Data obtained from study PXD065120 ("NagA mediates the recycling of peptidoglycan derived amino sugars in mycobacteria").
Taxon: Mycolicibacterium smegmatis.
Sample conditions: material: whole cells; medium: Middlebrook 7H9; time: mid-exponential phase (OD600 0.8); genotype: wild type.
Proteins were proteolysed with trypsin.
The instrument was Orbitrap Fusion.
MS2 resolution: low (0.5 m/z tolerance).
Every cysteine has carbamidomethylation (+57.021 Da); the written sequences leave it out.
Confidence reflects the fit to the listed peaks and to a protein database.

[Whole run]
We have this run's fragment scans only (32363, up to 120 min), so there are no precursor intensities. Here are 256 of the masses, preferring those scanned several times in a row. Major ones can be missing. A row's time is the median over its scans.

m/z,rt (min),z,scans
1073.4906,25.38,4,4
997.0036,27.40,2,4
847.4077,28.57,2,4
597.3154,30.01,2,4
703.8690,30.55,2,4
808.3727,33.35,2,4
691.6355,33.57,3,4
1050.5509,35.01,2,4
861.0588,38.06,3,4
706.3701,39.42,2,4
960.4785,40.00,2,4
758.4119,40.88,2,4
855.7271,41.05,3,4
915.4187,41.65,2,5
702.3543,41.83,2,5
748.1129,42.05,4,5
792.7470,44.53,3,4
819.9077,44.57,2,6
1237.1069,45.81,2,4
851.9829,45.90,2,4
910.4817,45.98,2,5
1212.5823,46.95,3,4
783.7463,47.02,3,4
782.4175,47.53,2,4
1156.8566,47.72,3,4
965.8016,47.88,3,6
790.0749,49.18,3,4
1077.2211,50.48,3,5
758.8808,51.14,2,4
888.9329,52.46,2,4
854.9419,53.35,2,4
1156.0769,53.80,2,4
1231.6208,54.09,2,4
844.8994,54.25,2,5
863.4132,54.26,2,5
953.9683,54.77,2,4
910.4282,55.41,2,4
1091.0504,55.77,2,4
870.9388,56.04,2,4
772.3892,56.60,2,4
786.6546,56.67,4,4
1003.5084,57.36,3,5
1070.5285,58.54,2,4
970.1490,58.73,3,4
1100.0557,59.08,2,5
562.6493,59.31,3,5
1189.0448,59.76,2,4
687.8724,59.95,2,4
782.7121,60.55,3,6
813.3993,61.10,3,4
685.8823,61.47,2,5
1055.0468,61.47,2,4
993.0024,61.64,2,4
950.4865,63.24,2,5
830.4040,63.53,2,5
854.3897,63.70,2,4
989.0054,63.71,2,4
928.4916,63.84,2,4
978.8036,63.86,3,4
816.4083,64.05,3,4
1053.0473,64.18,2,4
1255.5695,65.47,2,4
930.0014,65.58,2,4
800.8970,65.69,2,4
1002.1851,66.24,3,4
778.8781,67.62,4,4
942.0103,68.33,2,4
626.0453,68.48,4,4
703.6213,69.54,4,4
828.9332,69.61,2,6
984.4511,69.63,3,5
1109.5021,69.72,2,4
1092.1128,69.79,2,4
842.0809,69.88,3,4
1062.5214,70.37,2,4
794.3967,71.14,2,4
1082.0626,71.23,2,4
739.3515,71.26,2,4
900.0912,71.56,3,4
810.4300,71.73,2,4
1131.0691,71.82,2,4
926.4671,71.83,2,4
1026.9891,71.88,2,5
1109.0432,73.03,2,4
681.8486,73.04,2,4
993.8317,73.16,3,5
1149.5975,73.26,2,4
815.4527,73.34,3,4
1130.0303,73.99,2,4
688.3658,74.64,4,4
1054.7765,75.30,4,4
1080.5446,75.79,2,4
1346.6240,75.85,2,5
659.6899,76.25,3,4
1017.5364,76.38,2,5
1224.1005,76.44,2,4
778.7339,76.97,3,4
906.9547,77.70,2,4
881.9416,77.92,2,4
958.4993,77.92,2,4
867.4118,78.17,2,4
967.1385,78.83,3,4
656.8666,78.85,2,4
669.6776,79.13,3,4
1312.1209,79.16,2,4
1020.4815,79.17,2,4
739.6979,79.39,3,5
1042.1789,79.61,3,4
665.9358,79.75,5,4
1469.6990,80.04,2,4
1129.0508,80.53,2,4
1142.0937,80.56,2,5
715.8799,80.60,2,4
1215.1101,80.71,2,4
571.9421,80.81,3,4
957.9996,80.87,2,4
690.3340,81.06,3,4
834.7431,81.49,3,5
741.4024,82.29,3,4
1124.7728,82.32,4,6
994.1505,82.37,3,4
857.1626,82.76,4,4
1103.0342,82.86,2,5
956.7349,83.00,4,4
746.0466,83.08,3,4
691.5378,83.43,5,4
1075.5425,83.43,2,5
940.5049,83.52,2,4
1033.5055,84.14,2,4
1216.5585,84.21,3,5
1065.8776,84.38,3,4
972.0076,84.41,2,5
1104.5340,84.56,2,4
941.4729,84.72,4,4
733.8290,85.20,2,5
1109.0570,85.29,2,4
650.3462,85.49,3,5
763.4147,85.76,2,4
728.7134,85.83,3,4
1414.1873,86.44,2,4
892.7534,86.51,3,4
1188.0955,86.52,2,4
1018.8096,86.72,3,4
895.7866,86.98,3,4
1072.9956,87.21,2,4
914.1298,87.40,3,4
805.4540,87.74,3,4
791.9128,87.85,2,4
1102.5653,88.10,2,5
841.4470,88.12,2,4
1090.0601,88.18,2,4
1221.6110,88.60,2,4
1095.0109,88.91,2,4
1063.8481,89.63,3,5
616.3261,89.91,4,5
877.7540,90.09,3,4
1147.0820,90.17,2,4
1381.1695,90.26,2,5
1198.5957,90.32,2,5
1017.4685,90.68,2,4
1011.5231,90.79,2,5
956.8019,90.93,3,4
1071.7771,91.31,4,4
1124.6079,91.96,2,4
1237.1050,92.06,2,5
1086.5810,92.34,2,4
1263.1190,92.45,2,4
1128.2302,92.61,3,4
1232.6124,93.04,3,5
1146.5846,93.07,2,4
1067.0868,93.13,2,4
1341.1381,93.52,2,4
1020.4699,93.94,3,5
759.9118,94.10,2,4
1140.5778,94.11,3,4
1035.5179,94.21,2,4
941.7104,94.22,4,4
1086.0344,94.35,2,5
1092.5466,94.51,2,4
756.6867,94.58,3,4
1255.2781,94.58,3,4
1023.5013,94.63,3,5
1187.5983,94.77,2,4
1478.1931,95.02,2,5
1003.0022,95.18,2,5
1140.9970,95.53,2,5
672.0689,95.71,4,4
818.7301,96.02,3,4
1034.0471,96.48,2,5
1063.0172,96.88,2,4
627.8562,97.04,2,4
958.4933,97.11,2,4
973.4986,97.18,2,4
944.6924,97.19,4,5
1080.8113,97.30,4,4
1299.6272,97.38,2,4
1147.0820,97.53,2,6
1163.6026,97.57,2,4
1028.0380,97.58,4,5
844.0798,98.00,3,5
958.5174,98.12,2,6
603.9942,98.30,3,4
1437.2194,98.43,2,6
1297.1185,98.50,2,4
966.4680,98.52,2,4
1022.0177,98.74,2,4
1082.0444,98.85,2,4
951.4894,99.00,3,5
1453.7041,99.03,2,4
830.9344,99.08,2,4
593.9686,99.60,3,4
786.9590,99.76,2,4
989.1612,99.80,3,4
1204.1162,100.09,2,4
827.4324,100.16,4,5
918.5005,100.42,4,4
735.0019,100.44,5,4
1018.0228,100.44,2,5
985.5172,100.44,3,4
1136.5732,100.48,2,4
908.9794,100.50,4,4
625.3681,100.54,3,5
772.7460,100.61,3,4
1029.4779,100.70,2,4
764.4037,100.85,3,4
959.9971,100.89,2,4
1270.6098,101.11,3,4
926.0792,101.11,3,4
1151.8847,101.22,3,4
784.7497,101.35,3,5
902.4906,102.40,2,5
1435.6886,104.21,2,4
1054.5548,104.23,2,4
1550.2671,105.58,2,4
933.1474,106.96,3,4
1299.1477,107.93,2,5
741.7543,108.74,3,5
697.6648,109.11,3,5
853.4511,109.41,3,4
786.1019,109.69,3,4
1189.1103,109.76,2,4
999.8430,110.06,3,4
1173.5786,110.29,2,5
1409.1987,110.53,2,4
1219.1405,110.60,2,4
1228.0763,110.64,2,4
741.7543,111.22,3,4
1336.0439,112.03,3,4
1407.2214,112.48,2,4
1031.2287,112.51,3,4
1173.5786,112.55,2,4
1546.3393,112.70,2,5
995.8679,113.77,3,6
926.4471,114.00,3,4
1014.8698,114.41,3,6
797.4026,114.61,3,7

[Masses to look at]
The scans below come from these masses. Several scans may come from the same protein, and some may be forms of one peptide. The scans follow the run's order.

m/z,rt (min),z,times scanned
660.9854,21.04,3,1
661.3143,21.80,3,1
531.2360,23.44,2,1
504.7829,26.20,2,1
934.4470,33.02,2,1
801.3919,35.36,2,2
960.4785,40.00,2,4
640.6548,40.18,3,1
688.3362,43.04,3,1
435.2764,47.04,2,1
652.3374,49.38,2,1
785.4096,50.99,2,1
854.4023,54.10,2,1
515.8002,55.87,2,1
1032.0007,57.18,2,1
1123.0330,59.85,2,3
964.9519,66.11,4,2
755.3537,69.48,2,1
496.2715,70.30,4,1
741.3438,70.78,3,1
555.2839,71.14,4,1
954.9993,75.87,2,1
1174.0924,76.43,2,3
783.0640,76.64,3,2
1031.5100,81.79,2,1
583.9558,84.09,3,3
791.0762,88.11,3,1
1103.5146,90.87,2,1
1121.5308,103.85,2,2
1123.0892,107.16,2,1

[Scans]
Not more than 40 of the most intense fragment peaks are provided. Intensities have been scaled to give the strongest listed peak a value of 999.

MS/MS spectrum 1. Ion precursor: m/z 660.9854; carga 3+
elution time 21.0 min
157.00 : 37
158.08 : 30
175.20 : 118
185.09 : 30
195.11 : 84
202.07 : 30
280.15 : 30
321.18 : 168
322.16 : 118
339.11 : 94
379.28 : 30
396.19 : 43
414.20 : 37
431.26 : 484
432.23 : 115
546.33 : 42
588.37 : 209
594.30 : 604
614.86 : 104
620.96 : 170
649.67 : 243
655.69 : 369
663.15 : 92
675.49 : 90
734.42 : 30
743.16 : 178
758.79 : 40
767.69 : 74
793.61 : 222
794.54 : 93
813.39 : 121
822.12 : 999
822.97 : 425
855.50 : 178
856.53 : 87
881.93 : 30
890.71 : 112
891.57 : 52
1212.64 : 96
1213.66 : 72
Fragment matches:
| m/z | ion |
|---|---|
| 175.20 | y1 +R |
| 431.26 | y4 +AGQ |
| 546.33 | y5 +D |
| 855.50 | y8 +PIV |
| 663.15 | y12++ |
| 743.16 | y13++ +C |
| 793.61 | y14++ +T |
| 822.12 | y15++ +G |
| 890.71 | y16++ +H |
| 594.30 | y16+++ |
| 202.07 | b2 +SN |
| 339.11 | b3 +H |
| 396.19 | b4 +G |
| 157.00 | y1-H2O |
| 414.20 | y4-NH3 |
| 185.09 | b2-NH3 |
| 321.18 | b3-H2O |
| 379.28 | b4-NH3 |
| 813.39 | y15-NH3++ or y15-H2O++ |
| 432.23 | y4 isotope |
| 856.53 | y8 isotope |
Hits:
1. SNHGTCANQRPIVDAGQR - 99%

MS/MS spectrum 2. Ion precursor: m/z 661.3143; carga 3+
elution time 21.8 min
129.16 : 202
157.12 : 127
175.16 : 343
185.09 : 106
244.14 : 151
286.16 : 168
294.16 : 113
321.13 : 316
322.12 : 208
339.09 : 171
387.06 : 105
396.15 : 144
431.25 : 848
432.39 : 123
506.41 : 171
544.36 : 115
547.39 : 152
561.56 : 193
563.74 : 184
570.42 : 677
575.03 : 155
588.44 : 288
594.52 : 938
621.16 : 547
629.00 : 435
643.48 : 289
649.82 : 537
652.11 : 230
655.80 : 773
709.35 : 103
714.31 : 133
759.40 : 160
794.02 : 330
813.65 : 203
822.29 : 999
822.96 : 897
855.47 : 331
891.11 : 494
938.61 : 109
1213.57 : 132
Relative to scan 1, this peptide measures about 0.99 Da heavier. The peaks in common include scan 1's b4, y1, y4, y8, y14++, y15++, y16++ and y16+++.
Fragment matches:
| m/z | ion |
|---|---|
| 175.16 | y1 +R |
| 431.25 | y4 +AGQ |
| 855.47 | y8 |
| 506.41 | y9++ +R |
| 570.42 | y10++ +Q |
| 794.02 | y14++ |
| 822.29 | y15++ +G |
| 891.11 | y16++ +H |
| 594.52 | y16+++ |
| 339.09 | b3 +SNH |
| 396.15 | b4 +G |
| 157.12 | y1-H2O |
| 286.16 | y2-NH3 |
| 561.56 | y10-H2O++ |
| 813.65 | y15-H2O++ |
| 185.09 | b2-NH3 |
| 321.13 | b3-H2O |
| 432.39 | y4 isotope |
Hits:
1. SNHGTCAN(+0.98)QRPIVDAGQR - 70%
2. SNHGTCANQ(+0.98)RPIVDAGQR - 10%
3. SNHGTCANQRPIVDAGQ(+0.98)R - 5%
The peaks do not settle the modification site.

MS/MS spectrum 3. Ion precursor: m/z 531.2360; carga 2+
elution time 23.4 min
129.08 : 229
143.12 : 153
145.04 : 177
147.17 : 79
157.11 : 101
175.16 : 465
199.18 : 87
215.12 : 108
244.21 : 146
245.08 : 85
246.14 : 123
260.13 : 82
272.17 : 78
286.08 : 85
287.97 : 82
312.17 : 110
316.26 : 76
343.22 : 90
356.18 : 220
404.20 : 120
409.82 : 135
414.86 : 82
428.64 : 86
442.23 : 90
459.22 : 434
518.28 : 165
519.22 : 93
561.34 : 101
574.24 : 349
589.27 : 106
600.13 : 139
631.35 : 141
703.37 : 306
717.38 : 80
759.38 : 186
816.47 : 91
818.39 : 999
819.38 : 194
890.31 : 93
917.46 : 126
Fragment matches:
| m/z | ion |
|---|---|
| 175.16 | y1 +R |
| 312.17 | y2 +H |
| 459.22 | y3 +F |
| 574.24 | y4 +D |
| 287.97 | y4++ |
| 703.37 | y5 +E |
| 818.39 | y6 +D |
| 409.82 | y6++ |
| 917.46 | y7 +V |
| 145.04 | b2 +SG |
| 244.21 | b3 +V |
| 157.11 | y1-H2O |
| 442.23 | y3-NH3 |
| 819.38 | y6 isotope |
Hits:
1. SGVDEDFHR - 99%

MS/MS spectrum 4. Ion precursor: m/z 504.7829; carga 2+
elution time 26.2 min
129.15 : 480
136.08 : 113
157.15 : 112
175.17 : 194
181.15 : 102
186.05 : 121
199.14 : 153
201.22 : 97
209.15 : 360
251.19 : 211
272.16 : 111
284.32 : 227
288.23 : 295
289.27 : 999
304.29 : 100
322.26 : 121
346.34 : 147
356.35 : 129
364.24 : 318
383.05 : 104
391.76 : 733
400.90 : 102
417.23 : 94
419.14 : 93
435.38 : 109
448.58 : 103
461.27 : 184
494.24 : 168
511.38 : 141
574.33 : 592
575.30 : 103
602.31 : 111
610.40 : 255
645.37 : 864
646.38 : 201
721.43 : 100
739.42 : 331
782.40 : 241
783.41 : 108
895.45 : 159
Fragment matches:
| m/z | ion |
|---|---|
| 175.17 | y1 +R |
| 289.27 | y2 +N |
| 461.27 | y4 +GD |
| 574.33 | y5 +L |
| 645.37 | y6 +A |
| 782.40 | y7 +H |
| 391.76 | y7++ |
| 895.45 | y8 +L |
| 364.24 | b3 +LLH |
| 435.38 | b4 +A |
| 157.15 | y1-H2O |
| 272.16 | y2-NH3 |
| 209.15 | b2-H2O |
| 346.34 | b3-H2O |
| 417.23 | b4-H2O |
| 199.14 | a2 |
| 575.30 | y5 isotope |
| 646.38 | y6 isotope |
| 783.41 | y7 isotope |
Hits:
1. LLHALGDNR - 99%

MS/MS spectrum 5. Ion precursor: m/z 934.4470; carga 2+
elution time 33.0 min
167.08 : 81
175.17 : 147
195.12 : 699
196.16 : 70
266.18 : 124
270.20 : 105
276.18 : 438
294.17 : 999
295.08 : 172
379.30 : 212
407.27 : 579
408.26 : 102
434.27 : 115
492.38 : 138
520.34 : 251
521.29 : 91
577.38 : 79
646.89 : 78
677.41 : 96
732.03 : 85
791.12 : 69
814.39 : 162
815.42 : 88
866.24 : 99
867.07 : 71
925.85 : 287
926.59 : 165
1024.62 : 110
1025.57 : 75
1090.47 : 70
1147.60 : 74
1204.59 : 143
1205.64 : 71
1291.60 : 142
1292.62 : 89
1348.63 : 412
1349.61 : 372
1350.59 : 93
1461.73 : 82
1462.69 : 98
Fragment matches:
| m/z | ion |
|---|---|
| 175.17 | y1 +R |
| 434.27 | y3 +QM |
| 677.41 | y5 +NE |
| 814.39 | y6 +H |
| 1090.47 | y8 +FE |
| 1147.60 | y9 +G |
| 1204.59 | y10 +G |
| 1291.60 | y11 +S |
| 1348.63 | y12 +G |
| 1461.73 | y13 +L |
| 866.24 | y16++ +GVI |
| 195.12 | b2 +HG |
| 294.17 | b3 +V |
| 407.27 | b4 +I |
| 520.34 | b5 +L |
| 577.38 | b6 +G |
| 276.18 | b3-H2O |
| 167.08 | a2 |
| 266.18 | a3 |
| 379.30 | a4 |
| 492.38 | a5 |
| 408.26 | b4 isotope |
| 521.29 | b5 isotope |
| 815.42 | y6 isotope |
| 1205.64 | y10 isotope |
| 1292.62 | y11 isotope |
| 1349.61 | y12 isotope |
Hits:
1. HGVILGSGGFEHNEQMR - 99%

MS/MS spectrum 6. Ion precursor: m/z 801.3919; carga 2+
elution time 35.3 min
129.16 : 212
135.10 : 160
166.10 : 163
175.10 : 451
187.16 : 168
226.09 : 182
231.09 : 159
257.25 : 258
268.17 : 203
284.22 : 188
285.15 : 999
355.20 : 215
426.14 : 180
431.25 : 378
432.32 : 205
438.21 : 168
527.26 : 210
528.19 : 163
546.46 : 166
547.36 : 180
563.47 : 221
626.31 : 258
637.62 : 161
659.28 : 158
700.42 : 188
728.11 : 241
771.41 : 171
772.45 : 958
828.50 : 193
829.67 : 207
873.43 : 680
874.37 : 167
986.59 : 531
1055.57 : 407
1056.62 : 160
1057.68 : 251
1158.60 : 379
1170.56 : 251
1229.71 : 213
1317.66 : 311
Fragment matches:
| m/z | ion |
|---|---|
| 175.10 | y1 +R |
| 431.25 | y4 +AAN |
| 546.46 | y5 +D |
| 772.45 | y7 +PE |
| 873.43 | y8 +T |
| 986.59 | y9 +L |
| 1057.68 | y10 +A |
| 1158.60 | y11 +T |
| 1229.71 | y12 +A |
| 1056.62 | b11 |
| 226.09 | b3-H2O |
| 355.20 | b4-H2O |
| 426.14 | b5-H2O |
| 527.26 | b6-H2O |
| 874.37 | y8 isotope |
Hits:
1. AATEATALTPEDAANR - 99%

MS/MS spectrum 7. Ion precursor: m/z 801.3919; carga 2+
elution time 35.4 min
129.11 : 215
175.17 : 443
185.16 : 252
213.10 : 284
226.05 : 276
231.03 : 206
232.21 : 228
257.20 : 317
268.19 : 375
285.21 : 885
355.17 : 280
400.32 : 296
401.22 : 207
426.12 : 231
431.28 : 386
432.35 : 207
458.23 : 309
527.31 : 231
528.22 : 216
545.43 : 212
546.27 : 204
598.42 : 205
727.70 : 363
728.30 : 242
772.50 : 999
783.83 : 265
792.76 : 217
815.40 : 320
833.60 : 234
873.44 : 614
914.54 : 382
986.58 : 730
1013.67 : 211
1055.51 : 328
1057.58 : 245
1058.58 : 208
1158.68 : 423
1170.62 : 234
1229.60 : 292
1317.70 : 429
The same precursor as scan 6 and at about the same time. The peaks in common include scan 6's y4, y5, y7, y8, y9, y10, y11 and y12.
Fragment matches:
| m/z | ion |
|---|---|
| 175.17 | y1 +R |
| 431.28 | y4 +AAN |
| 546.27 | y5 +D |
| 772.50 | y7 +PE |
| 873.44 | y8 +T |
| 986.58 | y9 +L |
| 1057.58 | y10 +A |
| 1158.68 | y11 +T |
| 1229.60 | y12 +A |
| 545.43 | b6 |
| 226.05 | b3-H2O |
| 355.17 | b4-H2O |
| 426.12 | b5-H2O |
| 527.31 | b6-H2O |
| 598.42 | b7-H2O |
| 792.76 | precursor-H2O++ |
| 1058.58 | y10 isotope |
Hits:
1. AATEATALTPEDAANR - 99%

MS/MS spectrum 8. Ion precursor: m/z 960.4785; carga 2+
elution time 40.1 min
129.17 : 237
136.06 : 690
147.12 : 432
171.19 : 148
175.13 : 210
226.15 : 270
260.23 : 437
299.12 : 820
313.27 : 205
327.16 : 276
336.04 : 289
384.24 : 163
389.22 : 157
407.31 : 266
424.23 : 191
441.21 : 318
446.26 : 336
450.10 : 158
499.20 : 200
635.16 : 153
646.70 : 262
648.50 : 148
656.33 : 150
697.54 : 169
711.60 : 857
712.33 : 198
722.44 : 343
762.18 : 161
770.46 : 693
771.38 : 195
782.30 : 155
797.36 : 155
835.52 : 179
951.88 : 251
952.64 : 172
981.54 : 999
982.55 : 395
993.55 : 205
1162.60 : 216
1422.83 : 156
Fragment matches:
| m/z | ion |
|---|---|
| 147.12 | y1 +K |
| 260.23 | y2 +I |
| 389.22 | y3 +E |
| 446.26 | y4 +G |
| 770.46 | y7 +PNL |
| 981.54 | y9 +PN |
| 711.60 | y13++ |
| 797.36 | y15++ +GD |
| 327.16 | b2 +YY |
| 384.24 | b3 +G |
| 499.20 | b4 +D |
| 129.17 | y1-H2O |
| 656.33 | y6-NH3 |
| 299.12 | a2 |
| 771.38 | y7 isotope |
| 982.55 | y9 isotope |
Hits:
1. YYGDPTNKPNPNLGEIK - 99%

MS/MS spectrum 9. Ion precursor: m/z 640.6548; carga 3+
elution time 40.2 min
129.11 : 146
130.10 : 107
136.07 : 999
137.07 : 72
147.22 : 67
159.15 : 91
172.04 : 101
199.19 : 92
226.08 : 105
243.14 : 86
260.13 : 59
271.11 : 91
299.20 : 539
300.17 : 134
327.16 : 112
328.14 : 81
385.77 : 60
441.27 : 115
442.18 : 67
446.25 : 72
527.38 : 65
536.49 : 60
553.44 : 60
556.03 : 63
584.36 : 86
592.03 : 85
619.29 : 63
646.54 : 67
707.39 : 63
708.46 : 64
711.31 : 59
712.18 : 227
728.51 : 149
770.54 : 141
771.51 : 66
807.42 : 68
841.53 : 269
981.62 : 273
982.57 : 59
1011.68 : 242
Same neutral mass as scan 8, in a different charge state and at about the same time. Shared peaks include that scan's b2, y1, y2, y4, y7, y9 and y13++.
Fragment matches:
| m/z | ion |
|---|---|
| 147.22 | y1 +K |
| 260.13 | y2 +I |
| 446.25 | y4 +GE |
| 770.54 | y7 +PNL |
| 385.77 | y7++ |
| 981.62 | y9 +PN |
| 711.31 | y13++ |
| 327.16 | b2 +YY |
| 129.11 | y1-H2O |
| 243.14 | y2-NH3 |
| 299.20 | a2 |
| 136.07 | imm. Y |
| 771.51 | y7 isotope |
| 982.57 | y9 isotope |
Hits:
1. YYGDPTNKPNPNLGEIK - 90%

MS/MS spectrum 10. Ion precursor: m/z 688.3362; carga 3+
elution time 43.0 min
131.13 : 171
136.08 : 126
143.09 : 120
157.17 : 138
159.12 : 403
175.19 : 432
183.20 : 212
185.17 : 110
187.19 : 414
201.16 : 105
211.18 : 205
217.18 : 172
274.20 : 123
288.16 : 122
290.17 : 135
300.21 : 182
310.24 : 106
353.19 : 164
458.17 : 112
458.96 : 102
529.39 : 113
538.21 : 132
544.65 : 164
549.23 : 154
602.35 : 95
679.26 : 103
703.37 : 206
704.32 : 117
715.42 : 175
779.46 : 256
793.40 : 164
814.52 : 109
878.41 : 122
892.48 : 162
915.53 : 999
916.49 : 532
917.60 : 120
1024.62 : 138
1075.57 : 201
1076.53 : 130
Fragment matches:
| m/z | ion |
|---|---|
| 175.19 | y1 +R |
| 157.17 | y1-H2O |
| 159.12 | imm. W |
Hits:
1. QWQSGTLDAASFDEPVRR - 60%

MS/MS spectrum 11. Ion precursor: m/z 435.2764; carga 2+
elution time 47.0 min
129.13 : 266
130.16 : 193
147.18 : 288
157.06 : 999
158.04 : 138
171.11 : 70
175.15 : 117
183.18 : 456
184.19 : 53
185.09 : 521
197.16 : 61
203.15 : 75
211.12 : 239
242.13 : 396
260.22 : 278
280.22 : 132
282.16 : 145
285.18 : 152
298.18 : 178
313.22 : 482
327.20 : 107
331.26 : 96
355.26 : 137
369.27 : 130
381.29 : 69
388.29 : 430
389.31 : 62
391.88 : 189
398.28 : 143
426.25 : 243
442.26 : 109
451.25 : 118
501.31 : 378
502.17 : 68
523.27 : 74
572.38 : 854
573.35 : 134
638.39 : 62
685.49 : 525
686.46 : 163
Fragment matches:
| m/z | ion |
|---|---|
| 147.18 | y1 +K |
| 260.22 | y2 +L |
| 331.26 | y3 +A |
| 388.29 | y4 +G |
| 501.31 | y5 +I |
| 572.38 | y6 +A |
| 685.49 | y7 +L |
| 391.88 | y8++ +P |
| 185.09 | b2 +SP |
| 298.18 | b3 +L |
| 369.27 | b4 +A |
| 129.13 | y1-H2O |
| 242.13 | y2-H2O |
| 313.22 | y3-H2O |
| 280.22 | b3-H2O |
| 157.06 | a2 |
| 426.25 | precursor-H2O++ |
| 389.31 | y4 isotope |
| 502.17 | y5 isotope |
| 573.35 | y6 isotope |
| 686.46 | y7 isotope |
Hits:
1. SPLAIGALK - 99%

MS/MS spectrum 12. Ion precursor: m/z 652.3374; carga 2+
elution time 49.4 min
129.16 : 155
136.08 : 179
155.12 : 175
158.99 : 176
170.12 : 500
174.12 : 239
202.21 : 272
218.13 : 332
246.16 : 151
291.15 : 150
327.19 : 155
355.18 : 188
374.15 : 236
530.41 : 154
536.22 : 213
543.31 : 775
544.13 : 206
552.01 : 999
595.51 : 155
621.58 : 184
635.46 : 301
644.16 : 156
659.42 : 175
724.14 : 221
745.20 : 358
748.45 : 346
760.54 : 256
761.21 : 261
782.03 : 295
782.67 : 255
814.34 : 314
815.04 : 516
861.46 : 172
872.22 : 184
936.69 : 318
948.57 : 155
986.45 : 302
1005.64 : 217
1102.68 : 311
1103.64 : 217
Fragment matches:
| m/z | ion |
|---|---|
| 291.15 | y3 +SGK |
| 536.22 | y5 +NM |
| 635.46 | y6 +V |
| 748.45 | y7 +I |
| 861.46 | y8 +I |
| 948.57 | y9 +S |
| 1005.64 | y10 +G |
| 1102.68 | y11 +P |
| 552.01 | y11++ |
| 595.51 | y12++ +S |
| 202.21 | b2 +NS |
| 129.16 | y1-H2O |
| 174.12 | a2 |
| 1103.64 | y11 isotope |
Hits:
1. NSPGSIIVNMSGK - 99%

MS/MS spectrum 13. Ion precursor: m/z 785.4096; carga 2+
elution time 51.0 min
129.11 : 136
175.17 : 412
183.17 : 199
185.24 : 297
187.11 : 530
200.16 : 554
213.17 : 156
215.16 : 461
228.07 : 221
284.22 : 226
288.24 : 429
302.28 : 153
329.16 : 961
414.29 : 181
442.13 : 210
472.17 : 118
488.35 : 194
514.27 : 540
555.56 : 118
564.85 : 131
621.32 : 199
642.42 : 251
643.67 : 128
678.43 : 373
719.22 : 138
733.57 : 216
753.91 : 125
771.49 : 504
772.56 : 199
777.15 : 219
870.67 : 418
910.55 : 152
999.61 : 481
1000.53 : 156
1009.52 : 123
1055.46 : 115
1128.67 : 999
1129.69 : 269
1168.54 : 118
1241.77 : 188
Fragment matches:
| m/z | ion |
|---|---|
| 175.17 | y1 +R |
| 288.24 | y2 +L |
| 514.27 | y4 +PE |
| 642.42 | y5 +K |
| 771.49 | y6 +E |
| 870.67 | y7 +V |
| 999.61 | y8 +E |
| 1128.67 | y9 +E |
| 564.85 | y9++ |
| 1241.77 | y10 +I |
| 621.32 | y10++ |
| 678.43 | y11++ +N |
| 215.16 | b2 +DV |
| 329.16 | b3 +N |
| 442.13 | b4 +I |
| 910.55 | b8-H2O |
| 187.11 | a2 |
| 414.29 | a4 |
| 772.56 | y6 isotope |
| 1000.53 | y8 isotope |
| 1129.69 | y9 isotope |
Hits:
1. DVNIEEVEKPELR - 99%

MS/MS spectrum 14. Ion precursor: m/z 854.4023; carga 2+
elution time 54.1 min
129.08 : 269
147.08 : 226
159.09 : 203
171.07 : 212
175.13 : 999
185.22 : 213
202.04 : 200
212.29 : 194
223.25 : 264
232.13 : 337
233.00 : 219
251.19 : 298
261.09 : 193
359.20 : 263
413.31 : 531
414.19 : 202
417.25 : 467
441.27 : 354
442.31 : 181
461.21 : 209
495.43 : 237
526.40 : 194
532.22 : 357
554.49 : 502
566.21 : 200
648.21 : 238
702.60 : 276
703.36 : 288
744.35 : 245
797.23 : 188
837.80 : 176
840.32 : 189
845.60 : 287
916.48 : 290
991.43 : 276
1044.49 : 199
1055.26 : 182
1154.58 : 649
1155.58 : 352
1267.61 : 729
Fragment matches:
| m/z | ion |
|---|---|
| 175.13 | y1 +R |
| 417.25 | y3 +LE |
| 532.22 | y4 +D |
| 991.43 | y8 |
| 1154.58 | y9 +Y |
| 1267.61 | y10 +L |
| 441.27 | b4 |
| 554.49 | b5 +L |
| 1044.49 | b9-NH3 |
| 129.08 | a2 |
| 413.31 | a4 |
| 526.40 | a5 |
| 845.60 | precursor-H2O++ |
| 1155.58 | y9 isotope |
Hits:
1. VGFHLYNTEDDLER - 99%

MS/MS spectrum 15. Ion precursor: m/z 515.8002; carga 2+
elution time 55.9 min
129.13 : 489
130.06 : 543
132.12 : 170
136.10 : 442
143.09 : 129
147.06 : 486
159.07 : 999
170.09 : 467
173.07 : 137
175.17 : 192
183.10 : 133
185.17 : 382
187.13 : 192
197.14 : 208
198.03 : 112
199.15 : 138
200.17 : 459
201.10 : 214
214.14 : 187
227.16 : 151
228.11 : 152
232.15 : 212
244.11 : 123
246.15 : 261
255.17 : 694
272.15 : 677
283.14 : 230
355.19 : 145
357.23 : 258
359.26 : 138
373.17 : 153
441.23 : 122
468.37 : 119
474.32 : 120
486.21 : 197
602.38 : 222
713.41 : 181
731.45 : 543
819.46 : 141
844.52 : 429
Fragment matches:
| m/z | ion |
|---|---|
| 147.06 | y1 +K |
| 246.15 | y2 +V |
| 359.26 | y3 +I |
| 602.38 | y6 +SGV |
| 731.45 | y7 +E |
| 844.52 | y8 +L |
| 129.13 | y1-H2O |
| 130.06 | y1-NH3 |
| 228.11 | y2-H2O |
| 713.41 | y7-H2O |
| 272.15 | a2 |
Hits:
1. WLESGVIVK - 99%

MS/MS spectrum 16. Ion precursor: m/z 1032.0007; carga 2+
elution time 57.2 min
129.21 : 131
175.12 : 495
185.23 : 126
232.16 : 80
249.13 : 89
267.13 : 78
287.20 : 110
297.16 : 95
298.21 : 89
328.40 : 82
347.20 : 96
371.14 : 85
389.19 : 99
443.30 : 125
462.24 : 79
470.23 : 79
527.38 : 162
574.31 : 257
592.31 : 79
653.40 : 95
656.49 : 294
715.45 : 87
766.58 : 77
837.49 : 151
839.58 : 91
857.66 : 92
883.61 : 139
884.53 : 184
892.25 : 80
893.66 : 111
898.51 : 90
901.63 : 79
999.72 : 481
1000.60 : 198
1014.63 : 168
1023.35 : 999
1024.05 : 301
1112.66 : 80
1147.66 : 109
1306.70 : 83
Fragment matches:
| m/z | ion |
|---|---|
| 175.12 | y1 +R |
| 527.38 | y4 +PVR |
| 656.49 | y5 +E |
| 1147.66 | y10 |
| 574.31 | y10++ |
| 443.30 | b3 +QWQ |
| 901.63 | y7-NH3 |
| 297.16 | b2-H2O |
| 898.51 | b8-H2O |
| 287.20 | a2 |
| 1023.35 | precursor-H2O++ |
Hits:
1. QWQSGTLDAASFDEPVRR - 90%

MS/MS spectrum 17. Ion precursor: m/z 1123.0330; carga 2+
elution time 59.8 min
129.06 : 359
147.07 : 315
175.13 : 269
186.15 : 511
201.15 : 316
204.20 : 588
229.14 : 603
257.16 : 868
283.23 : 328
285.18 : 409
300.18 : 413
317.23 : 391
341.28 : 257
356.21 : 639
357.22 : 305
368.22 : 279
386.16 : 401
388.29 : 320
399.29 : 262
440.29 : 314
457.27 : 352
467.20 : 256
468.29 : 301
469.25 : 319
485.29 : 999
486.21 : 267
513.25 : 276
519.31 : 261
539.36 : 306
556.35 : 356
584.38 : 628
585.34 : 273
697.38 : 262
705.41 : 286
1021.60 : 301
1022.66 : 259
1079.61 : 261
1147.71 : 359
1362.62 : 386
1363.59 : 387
Fragment matches:
| m/z | ion |
|---|---|
| 147.07 | y1 +K |
| 204.20 | y2 +G |
| 317.23 | y3 +L |
| 388.29 | y4 +A |
| 519.31 | y5 +M |
| 705.41 | y7 +GE |
| 1362.62 | y13 |
| 229.14 | b2 +VE |
| 300.18 | b3 +A |
| 485.29 | b5 +GQ |
| 584.38 | b6 +V |
| 697.38 | b7 +I |
| 129.06 | y1-H2O |
| 186.15 | y2-H2O |
| 467.20 | b5-H2O |
| 468.29 | b5-NH3 |
| 201.15 | a2 |
| 457.27 | a5 |
| 556.35 | a6 |
| 486.21 | b5 isotope |
| 585.34 | b6 isotope |
| 1363.59 | y13 isotope |
Hits:
1. VEAGQVIADGPCTQNGEMALGK - 99%

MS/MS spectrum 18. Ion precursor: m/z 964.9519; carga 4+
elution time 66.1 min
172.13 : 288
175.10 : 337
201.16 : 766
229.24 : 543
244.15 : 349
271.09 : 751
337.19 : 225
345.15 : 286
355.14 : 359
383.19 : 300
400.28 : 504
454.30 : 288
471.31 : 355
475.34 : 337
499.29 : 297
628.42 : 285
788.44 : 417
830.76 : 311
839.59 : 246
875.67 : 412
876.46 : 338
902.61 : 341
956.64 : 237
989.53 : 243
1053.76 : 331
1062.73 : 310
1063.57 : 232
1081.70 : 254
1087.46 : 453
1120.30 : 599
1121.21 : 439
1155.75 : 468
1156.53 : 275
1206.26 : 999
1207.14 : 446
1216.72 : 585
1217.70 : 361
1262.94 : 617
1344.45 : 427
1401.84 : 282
Fragment matches:
| m/z | ion |
|---|---|
| 175.10 | y1 +R |
| 475.34 | y4 +ENG |
| 788.44 | y7 +PTD |
| 875.67 | y8 +S |
| 989.53 | y9 +N |
| 1062.73 | y19++ |
| 1120.30 | y20++ +D |
| 1155.75 | y21++ +A |
| 1206.26 | y22++ +T |
| 1262.94 | y23++ +L |
| 1344.45 | y24++ +Y |
| 1401.84 | y25++ +D |
| 1087.46 | y29+++ |
| 229.24 | b2 +VE |
| 172.13 | b3++ +N |
| 400.28 | b4 +G |
| 499.29 | b5 +V |
| 201.16 | a2 |
Hits:
1. VENGVVTDQIDYLTADEEDRHVVAQANSPTDENGR - 99%

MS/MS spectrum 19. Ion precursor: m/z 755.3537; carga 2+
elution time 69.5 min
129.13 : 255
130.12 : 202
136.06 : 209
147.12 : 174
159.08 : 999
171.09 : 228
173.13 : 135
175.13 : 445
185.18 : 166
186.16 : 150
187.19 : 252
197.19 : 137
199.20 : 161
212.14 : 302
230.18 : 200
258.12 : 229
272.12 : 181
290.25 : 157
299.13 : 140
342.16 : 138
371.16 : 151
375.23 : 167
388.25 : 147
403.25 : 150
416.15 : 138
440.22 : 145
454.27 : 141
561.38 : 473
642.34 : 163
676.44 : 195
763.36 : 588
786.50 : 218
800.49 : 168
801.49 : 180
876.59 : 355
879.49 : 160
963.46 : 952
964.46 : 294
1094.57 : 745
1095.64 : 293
Fragment matches:
| m/z | ion |
|---|---|
| 175.13 | y1 +R |
| 375.23 | y3 +AE |
| 561.38 | y5 +SV |
| 676.44 | y6 +D |
| 763.36 | y7 +S |
| 876.59 | y8 +L |
| 963.46 | y9 +S |
| 1094.57 | y10 +M |
| 230.18 | b3 +GTA |
| 416.15 | b4 +W |
| 212.14 | b3-H2O |
| 388.25 | a4 |
| 964.46 | y9 isotope |
| 1095.64 | y10 isotope |
Hits:
1. GTAWMSLSDSVAER - 99%

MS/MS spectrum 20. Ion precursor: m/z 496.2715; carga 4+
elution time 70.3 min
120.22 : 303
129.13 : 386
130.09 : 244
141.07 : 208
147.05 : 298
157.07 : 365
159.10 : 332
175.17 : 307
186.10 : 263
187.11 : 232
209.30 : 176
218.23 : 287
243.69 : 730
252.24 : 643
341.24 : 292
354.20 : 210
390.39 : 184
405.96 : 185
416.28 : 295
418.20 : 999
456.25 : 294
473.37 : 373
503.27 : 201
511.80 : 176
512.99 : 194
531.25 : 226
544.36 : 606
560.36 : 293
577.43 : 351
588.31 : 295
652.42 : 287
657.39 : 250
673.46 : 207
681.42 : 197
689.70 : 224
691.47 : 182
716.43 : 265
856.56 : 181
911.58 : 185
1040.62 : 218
Fragment matches:
| m/z | ion |
|---|---|
| 147.05 | y1 +K |
| 218.23 | y2 +A |
| 503.27 | y4 +WV |
| 252.24 | y4++ |
| 560.36 | y5 +G |
| 673.46 | y6 +L |
| 405.96 | y7++ +H |
| 911.58 | y8 +T |
| 456.25 | y8++ |
| 1040.62 | y9 +E |
| 577.43 | y10++ +L |
| 418.20 | b3 +RM(+15.99)N |
| 531.25 | b4 +I |
| 588.31 | b5 +G |
| 716.43 | b6 +Q |
| 511.80 | y9-H2O++ |
| 129.13 | a1 or y1-H2O |
| 159.10 | imm. W |
Hits:
1. RM(+15.99)NIGQILETHLGWVAK - 99%

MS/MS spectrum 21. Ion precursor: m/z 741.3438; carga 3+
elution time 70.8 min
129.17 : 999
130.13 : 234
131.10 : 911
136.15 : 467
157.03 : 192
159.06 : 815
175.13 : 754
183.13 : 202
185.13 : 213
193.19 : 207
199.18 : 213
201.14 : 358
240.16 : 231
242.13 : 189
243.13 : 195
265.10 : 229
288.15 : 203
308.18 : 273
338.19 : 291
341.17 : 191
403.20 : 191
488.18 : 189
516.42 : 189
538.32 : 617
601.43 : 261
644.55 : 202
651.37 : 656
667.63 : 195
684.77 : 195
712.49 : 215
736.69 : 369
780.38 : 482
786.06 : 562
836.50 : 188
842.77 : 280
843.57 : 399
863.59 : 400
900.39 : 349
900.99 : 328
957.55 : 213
Fragment matches:
| m/z | ion |
|---|---|
| 175.13 | y1 +R |
| 338.19 | y2 +Y |
| 538.32 | y4 +SL |
| 651.37 | y5 +L |
| 780.38 | y6 +E |
| 159.06 | b2 +SA |
| 288.15 | b3 +E |
| 403.20 | b4 +D |
| 842.77 | b14++ |
| 157.03 | y1-H2O |
| 131.10 | a2 |
| 488.18 | a5 |
| 136.15 | imm. Y |
Hits:
1. SAEDLEKYETEM(+15.99)ELSLYR - 99%

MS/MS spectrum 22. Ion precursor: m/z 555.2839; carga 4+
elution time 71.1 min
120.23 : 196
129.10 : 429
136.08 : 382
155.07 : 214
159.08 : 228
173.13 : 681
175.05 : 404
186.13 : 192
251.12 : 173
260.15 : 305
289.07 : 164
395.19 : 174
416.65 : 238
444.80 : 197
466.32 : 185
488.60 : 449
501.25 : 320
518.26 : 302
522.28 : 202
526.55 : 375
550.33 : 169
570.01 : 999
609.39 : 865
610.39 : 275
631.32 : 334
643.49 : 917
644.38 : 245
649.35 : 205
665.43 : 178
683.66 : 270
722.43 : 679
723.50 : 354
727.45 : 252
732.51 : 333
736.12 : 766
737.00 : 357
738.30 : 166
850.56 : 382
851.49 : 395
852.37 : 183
Fragment matches:
| m/z | ion |
|---|---|
| 175.05 | y1 +R |
| 395.19 | y6++ |
| 444.80 | y7++ +V |
| 526.55 | y8++ +Y |
| 570.01 | y9++ +S |
| 643.49 | y10++ +F |
| 736.12 | y12++ +GQ |
| 649.35 | b5 |
| 631.32 | b5-H2O |
| 120.23 | imm. F |
| 136.08 | imm. Y |
Hits:
1. EYKDIVGQFSYVVETERR - 90%

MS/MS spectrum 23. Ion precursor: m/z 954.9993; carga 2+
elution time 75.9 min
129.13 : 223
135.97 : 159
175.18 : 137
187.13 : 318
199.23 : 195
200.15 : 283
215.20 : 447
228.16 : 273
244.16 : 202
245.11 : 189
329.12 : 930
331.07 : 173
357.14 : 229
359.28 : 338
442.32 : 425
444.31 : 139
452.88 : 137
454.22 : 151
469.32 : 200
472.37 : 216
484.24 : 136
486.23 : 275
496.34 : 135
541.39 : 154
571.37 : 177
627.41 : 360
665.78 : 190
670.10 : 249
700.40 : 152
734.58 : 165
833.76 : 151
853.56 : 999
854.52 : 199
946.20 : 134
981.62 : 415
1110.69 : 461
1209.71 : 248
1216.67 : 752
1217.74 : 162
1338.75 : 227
Against scan 13, this peptide measures about 339.18 Da heavier. Shared peaks include scan 13's b2, b3 and b4. Moved by the same mass: scan 13's y2 to 627.41 (y5 here), y4 to 853.56 (y7 here), y5 to 981.62 (y8 here), y6 to 1110.69 (y9 here), y7 to 1209.71 (y10 here).
Fragment matches:
| m/z | ion |
|---|---|
| 245.11 | y2 +PE |
| 627.41 | y5 +LRL |
| 853.56 | y7 +PE |
| 981.62 | y8 +K |
| 1110.69 | y9 +E |
| 1209.71 | y10 +V |
| 1338.75 | y11 +E |
| 670.10 | y11++ |
| 734.58 | y12++ +E |
| 215.20 | b2 +DV |
| 329.12 | b3 +N |
| 442.32 | b4 +I |
| 571.37 | b5 +E |
| 700.40 | b6 +E |
| 228.16 | y2-NH3 |
| 496.34 | y4-H2O |
| 187.13 | a2 |
| 946.20 | precursor-H2O++ |
| 854.52 | y7 isotope |
Hits:
1. DVNIEEVEKPELRLPE - 99%

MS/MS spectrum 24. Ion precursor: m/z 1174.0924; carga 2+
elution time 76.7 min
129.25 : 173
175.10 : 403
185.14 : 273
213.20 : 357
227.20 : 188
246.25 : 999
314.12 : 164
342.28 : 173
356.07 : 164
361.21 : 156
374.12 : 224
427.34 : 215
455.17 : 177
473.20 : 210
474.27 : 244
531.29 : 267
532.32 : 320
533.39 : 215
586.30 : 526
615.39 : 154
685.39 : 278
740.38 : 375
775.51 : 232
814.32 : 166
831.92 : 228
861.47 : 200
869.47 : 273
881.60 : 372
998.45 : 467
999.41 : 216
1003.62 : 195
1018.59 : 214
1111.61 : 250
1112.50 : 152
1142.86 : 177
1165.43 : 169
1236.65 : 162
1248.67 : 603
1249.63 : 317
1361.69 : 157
Fragment matches:
| m/z | ion |
|---|---|
| 175.10 | y1 +R |
| 246.25 | y2 +A |
| 361.21 | y3 +D |
| 474.27 | y4 +I |
| 740.38 | y6 +HE |
| 869.47 | y7 +E |
| 998.45 | y8 +E |
| 1111.61 | y9 +I |
| 1248.67 | y10 +H |
| 1361.69 | y11 +I |
| 775.51 | y13++ +TS |
| 831.92 | y14++ +L |
| 881.60 | y15++ +V |
| 1003.62 | y17++ +ED |
| 213.20 | b2 +LV |
| 342.28 | b3 +E |
| 586.30 | b5 +ED |
| 685.39 | b6 +V |
| 1236.65 | b11 |
| 185.14 | a2 |
| 314.12 | a3 |
| 1165.43 | precursor-H2O++ |
| 999.41 | y8 isotope |
| 1112.50 | y9 isotope |
| 1249.63 | y10 isotope |
Hits:
1. LVEEDVLTSIHIEEHEIDAR - 99%

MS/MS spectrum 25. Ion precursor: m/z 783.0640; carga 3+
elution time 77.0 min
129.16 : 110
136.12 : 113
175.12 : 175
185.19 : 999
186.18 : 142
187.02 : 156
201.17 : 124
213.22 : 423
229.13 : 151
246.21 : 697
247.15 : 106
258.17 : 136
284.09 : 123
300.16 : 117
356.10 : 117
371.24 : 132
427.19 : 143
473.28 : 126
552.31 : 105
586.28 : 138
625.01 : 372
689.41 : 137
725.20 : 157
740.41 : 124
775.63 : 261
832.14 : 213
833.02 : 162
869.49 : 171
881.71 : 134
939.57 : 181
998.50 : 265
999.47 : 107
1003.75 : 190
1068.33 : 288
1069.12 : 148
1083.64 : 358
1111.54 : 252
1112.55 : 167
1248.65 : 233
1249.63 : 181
Same neutral mass as scan 24, at another charge and at about the same time. The peaks in common include that scan's y7, y8, y9, y10, y13++, y14++, y15++ and y17++.
Fragment matches:
| m/z | ion |
|---|---|
| 175.12 | y1 +R |
| 246.21 | y2 +A |
| 740.41 | y6 |
| 869.49 | y7 +E |
| 998.50 | y8 +E |
| 1111.54 | y9 +I |
| 1248.65 | y10 +H |
| 625.01 | y10++ |
| 775.63 | y13++ +TSI |
| 832.14 | y14++ +L |
| 881.71 | y15++ +V |
| 1003.75 | y17++ +ED |
| 1068.33 | y18++ +E |
| 213.22 | b2 +LV |
| 586.28 | b5 +EED |
| 229.13 | y2-NH3 |
| 185.19 | a2 |
| 725.20 | y12++ or b19+++ |
| 999.47 | y8 isotope |
| 1112.55 | y9 isotope |
| 1249.63 | y10 isotope |
Hits:
1. LVEEDVLTSIHIEEHEIDAR - 99%

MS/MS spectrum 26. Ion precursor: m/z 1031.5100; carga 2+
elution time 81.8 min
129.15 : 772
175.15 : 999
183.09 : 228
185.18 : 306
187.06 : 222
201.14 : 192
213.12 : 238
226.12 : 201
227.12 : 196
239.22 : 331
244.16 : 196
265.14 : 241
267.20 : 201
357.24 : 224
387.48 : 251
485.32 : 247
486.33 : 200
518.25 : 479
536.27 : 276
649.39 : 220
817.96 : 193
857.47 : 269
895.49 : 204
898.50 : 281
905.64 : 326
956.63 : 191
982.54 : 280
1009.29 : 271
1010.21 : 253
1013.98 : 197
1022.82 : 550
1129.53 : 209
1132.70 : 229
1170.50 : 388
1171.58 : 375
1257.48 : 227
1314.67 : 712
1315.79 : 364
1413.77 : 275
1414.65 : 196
Fragment matches:
| m/z | ion |
|---|---|
| 175.15 | y1 +R |
| 895.49 | y7 |
| 982.54 | y8 +S |
| 1129.53 | y9 +F |
| 1314.67 | y11 +GQ |
| 1413.77 | y12 +V |
| 536.27 | b4 |
| 649.39 | b5 +I |
| 518.25 | b4-H2O |
| 265.14 | a2 |
| 1022.82 | precursor-H2O++ |
| 1315.79 | y11 isotope |
| 1414.65 | y12 isotope |
Hits:
1. EYKDIVGQFSYVVETER - 99%

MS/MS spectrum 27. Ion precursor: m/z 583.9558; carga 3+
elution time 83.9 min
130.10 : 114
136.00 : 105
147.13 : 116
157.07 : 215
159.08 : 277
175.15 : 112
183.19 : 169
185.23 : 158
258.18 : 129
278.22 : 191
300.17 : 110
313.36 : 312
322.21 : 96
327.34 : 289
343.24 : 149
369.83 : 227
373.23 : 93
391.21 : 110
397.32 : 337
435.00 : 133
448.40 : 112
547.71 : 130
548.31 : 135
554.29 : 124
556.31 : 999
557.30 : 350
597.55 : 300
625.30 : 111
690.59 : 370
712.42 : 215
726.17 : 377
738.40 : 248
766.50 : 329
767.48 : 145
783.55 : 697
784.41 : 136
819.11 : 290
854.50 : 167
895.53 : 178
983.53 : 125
Fragment matches:
| m/z | ion |
|---|---|
| 175.15 | y1 +R |
| 343.24 | y3 +PA |
| 397.32 | y6++ +MYR |
| 547.71 | y8++ +WD |
| 597.55 | y9++ +V |
| 690.59 | y10++ +W |
| 726.17 | y11++ +A |
| 783.55 | y12++ +D |
| 819.11 | y13++ +A |
| 185.23 | b2 +LA |
| 300.17 | b3 +D |
| 157.07 | a2 or y1-H2O |
| 136.00 | imm. Y |
| 159.08 | imm. W |
Hits:
1. LADAWVWDMYRPAR - 99%

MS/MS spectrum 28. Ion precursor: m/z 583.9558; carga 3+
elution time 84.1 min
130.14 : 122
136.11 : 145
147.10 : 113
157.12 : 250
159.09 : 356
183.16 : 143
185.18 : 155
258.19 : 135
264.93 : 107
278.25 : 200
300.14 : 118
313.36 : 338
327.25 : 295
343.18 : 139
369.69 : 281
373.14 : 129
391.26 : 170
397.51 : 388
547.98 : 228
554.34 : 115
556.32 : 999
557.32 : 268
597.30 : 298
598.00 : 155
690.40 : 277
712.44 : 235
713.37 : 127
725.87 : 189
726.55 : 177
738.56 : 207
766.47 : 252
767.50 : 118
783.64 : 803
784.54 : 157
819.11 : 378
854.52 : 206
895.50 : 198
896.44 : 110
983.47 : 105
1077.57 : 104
Same precursor as scan 27 and at about the same time. Shared peaks include that scan's y3, y6++, y8++, y9++, y10++, y11++, y12++ and y13++.
Fragment matches:
| m/z | ion |
|---|---|
| 343.18 | y3 +PAR |
| 397.51 | y6++ +MYR |
| 547.98 | y8++ +WD |
| 597.30 | y9++ +V |
| 690.40 | y10++ +W |
| 725.87 | y11++ +A |
| 783.64 | y12++ +D |
| 819.11 | y13++ +A |
| 185.18 | b2 +LA |
| 300.14 | b3 +D |
| 157.12 | a2 or y1-H2O |
| 136.11 | imm. Y |
| 159.09 | imm. W |
Hits:
1. LADAWVWDMYRPAR - 99%

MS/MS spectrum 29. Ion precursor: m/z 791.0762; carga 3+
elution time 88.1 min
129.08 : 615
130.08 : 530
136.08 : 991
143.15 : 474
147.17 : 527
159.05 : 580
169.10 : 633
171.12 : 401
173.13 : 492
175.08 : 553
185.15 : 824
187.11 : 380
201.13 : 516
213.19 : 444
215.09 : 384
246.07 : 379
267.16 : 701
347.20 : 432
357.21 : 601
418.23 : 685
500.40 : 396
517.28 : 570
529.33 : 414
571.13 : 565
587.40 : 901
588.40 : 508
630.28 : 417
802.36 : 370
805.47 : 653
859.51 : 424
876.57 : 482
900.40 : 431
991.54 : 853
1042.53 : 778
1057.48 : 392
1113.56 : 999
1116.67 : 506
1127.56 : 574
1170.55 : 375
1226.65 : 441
Fragment matches:
| m/z | ion |
|---|---|
| 147.17 | y1 +K |
| 347.20 | y3 +AE |
| 418.23 | y4 +A |
| 517.28 | y5 +V |
| 630.28 | y6 +I |
| 802.36 | y8 +DG |
| 859.51 | y9 +G |
| 169.10 | b2 +AP |
| 900.40 | b8 |
| 1127.56 | b11 +VGA |
| 1226.65 | b12 +V |
| 1113.56 | b23++ |
| 129.08 | y1-H2O |
| 159.05 | imm. W |
Hits:
1. APITTEWTVGAVANTGDGIVAAEK - 90%

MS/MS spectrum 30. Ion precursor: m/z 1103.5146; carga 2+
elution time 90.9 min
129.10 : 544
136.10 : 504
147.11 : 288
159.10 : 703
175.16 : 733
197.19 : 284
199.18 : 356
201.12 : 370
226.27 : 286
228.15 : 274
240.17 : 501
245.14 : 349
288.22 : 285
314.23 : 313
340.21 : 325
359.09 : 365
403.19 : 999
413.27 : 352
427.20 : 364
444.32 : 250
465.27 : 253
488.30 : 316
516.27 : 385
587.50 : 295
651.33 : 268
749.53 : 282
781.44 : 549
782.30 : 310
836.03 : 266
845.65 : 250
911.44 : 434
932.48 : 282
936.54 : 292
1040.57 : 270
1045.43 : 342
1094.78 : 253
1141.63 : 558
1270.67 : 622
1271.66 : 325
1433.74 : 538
Relative to scan 21, this peptide measures about 15.99 Da lighter. Recurring here: that scan's b2, b3, b4, y1 and y5.
Fragment matches:
| m/z | ion |
|---|---|
| 175.16 | y1 +R |
| 651.33 | y5 |
| 911.44 | y7 +ME |
| 1040.57 | y8 +E |
| 1141.63 | y9 +T |
| 1270.67 | y10 +E |
| 1433.74 | y11 +Y |
| 781.44 | y12++ +K |
| 159.10 | b2 +SA |
| 288.22 | b3 +E |
| 403.19 | b4 +D |
| 516.27 | b5 +L |
| 936.54 | b8 +EKY |
| 488.30 | a5 |
| 1094.78 | precursor-H2O++ |
| 136.10 | imm. Y |
| 1271.66 | y10 isotope |
Hits:
1. SAEDLEKYETEMELSLYR - 99%

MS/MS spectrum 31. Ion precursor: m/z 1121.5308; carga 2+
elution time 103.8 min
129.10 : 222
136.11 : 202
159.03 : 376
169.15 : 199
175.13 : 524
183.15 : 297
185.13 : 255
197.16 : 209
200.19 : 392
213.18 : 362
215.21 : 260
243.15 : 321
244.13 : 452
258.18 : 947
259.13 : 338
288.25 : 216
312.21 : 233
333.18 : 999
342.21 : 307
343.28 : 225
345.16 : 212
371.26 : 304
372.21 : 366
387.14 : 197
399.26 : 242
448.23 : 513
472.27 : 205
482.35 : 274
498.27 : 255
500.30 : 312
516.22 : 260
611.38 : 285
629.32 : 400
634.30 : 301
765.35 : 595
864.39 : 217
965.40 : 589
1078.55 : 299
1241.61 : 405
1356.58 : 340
Fragment matches:
| m/z | ion |
|---|---|
| 175.13 | y1 +R |
| 333.18 | y3 +GT |
| 448.23 | y4 +D |
| 634.30 | y6 +AD |
| 765.35 | y7 +M |
| 864.39 | y8 +V |
| 965.40 | y9 +T |
| 1078.55 | y10 +I |
| 1241.61 | y11 +Y |
| 1356.58 | y12 +D |
| 159.03 | b2 +TG |
| 258.18 | b3 +V |
| 371.26 | b4 +I |
| 500.30 | b5 +E |
| 629.32 | b6 +E |
| 482.35 | b5-H2O |
| 611.38 | b6-H2O |
| 472.27 | a5 |
| 136.11 | imm. Y |
Hits:
1. TGVIEEVSADYITVMADDGTR - 99%

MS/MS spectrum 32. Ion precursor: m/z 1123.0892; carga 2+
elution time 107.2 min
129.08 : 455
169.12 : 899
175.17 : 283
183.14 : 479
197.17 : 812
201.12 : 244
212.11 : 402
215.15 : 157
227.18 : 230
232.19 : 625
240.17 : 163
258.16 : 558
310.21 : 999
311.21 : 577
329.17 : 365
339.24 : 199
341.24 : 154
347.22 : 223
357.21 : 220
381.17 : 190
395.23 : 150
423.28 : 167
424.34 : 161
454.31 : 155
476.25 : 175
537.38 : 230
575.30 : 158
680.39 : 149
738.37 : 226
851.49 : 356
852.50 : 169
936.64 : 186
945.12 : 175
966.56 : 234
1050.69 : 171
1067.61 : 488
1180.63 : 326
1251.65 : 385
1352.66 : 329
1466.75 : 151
Fragment matches:
| m/z | ion |
|---|---|
| 175.17 | y1 +R |
| 232.19 | y2 +G |
| 347.22 | y3 +D |
| 476.25 | y4 +E |
| 575.30 | y5 +V |
| 738.37 | y6 +Y |
| 851.49 | y7 +L |
| 966.56 | y8 +D |
| 1067.61 | y9 +T |
| 1180.63 | y10 +L |
| 1251.65 | y11 +A |
| 1352.66 | y12 +T |
| 1466.75 | y13 +N |
| 945.12 | y17++ |
| 201.12 | b2 +EA |
| 258.16 | b3 +G |
| 357.21 | b4 +V |
| 454.31 | b5 +P |
| 215.15 | y2-NH3 |
| 183.14 | b2-H2O |
| 240.17 | b3-H2O |
| 339.24 | b4-H2O |
| 329.17 | y3-H2O or a4 |
| 852.50 | y7 isotope |
Hits:
1. EAGVPVLLNTALTDLYVEDGR - 99%

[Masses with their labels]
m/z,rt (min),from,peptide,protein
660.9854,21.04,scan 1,SNHGTCANQRPIVDAGQR,rpoB
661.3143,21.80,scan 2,SNHGTCAN(+0.98)QRPIVDAGQR (site uncertain),rpoB
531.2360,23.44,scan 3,SGVDEDFHR,ksdD
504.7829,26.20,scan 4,LLHALGDNR,Aminotransferase class V (I7FXD8)
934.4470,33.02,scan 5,HGVILGSGGFEHNEQMR,ksdD
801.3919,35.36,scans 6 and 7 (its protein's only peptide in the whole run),AATEATALTPEDAANR,Mycothiol-dependent maleylpyruvate isomerase metal-binding domain-containing protein (I7G0Z1) (rests on one peptide)
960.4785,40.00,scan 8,YYGDPTNKPNPNLGEIK,ksdD
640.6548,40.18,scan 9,YYGDPTNKPNPNLGEIK,ksdD
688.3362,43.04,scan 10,QWQSGTLDAASFDEPVRR (uncertain),"Aminotransferase class V (I7FXD8), if the peptide is right"
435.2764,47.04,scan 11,SPLAIGALK,"1,4-Dihydroxy-2-naphthoate synthase (I7FP41)"
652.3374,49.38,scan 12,NSPGSIIVNMSGK,ksdD
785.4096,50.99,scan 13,DVNIEEVEKPELR,DUF2469 family protein (I7FBG0)
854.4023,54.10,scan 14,VGFHLYNTEDDLER,Aminotransferase class V (I7FXD8)
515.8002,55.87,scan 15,WLESGVIVK,ksdD
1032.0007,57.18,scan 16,QWQSGTLDAASFDEPVRR,Aminotransferase class V (I7FXD8)
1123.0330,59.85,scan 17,VEAGQVIADGPCTQNGEMALGK,rpoB
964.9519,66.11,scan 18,VENGVVTDQIDYLTADEEDRHVVAQANSPTDENGR,rpoB
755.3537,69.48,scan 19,GTAWMSLSDSVAER,Aminotransferase class V (I7FXD8)
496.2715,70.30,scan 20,RM(+15.99)NIGQILETHLGWVAK,rpoB
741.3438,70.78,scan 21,SAEDLEKYETEM(+15.99)ELSLYR,DUF2469 family protein (I7FBG0)
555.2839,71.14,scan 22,EYKDIVGQFSYVVETERR,DUF2469 family protein (I7FBG0)
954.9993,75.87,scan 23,DVNIEEVEKPELRLPE,DUF2469 family protein (I7FBG0)
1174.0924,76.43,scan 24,LVEEDVLTSIHIEEHEIDAR,rpoB
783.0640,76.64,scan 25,LVEEDVLTSIHIEEHEIDAR,rpoB
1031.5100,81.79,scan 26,EYKDIVGQFSYVVETER,DUF2469 family protein (I7FBG0)
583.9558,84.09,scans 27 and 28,LADAWVWDMYRPAR,DUF2469 family protein (I7FBG0)
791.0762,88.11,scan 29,APITTEWTVGAVANTGDGIVAAEK,ksdD
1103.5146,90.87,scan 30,SAEDLEKYETEMELSLYR,DUF2469 family protein (I7FBG0)
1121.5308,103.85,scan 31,TGVIEEVSADYITVMADDGTR,rpoB
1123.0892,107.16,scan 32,EAGVPVLLNTALTDLYVEDGR,ksdD

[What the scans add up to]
- Scans 1, 2, 17, 18, 20, 24, 25 and 31: 6 peptides of DNA-directed RNA polymerase subunit beta (rpoB, P60281). These scans cover residues 510-544, 638-658, 669-708, 732-751 and 916-932 of its 1169 residues.
- Scans 3, 5, 8, 9, 12, 15, 29 and 32: 7 peptides of 3-oxosteroid 1-dehydrogenase (ksdD, A0R4S9). These scans cover residues 221-241, 265-281, 287-310, 341-353, 413-421, 452-460 and 468-484 of its 569 residues.
- Scans 4, 14, 16 and 19: 4 peptides of Aminotransferase class V (MSMEI_0952, I7FXD8). These scans cover residues 39-56, 200-213 and 324-346 of its 346 residues. Scan 10 may belong here too.
- Scans 13, 21, 22, 23, 26, 27, 28 and 30: 6 peptides of DUF2469 family protein (MSMEI_2382, I7FBG0). These scans cover residues 2-37, 61-74 and 86-101 of its 101 residues.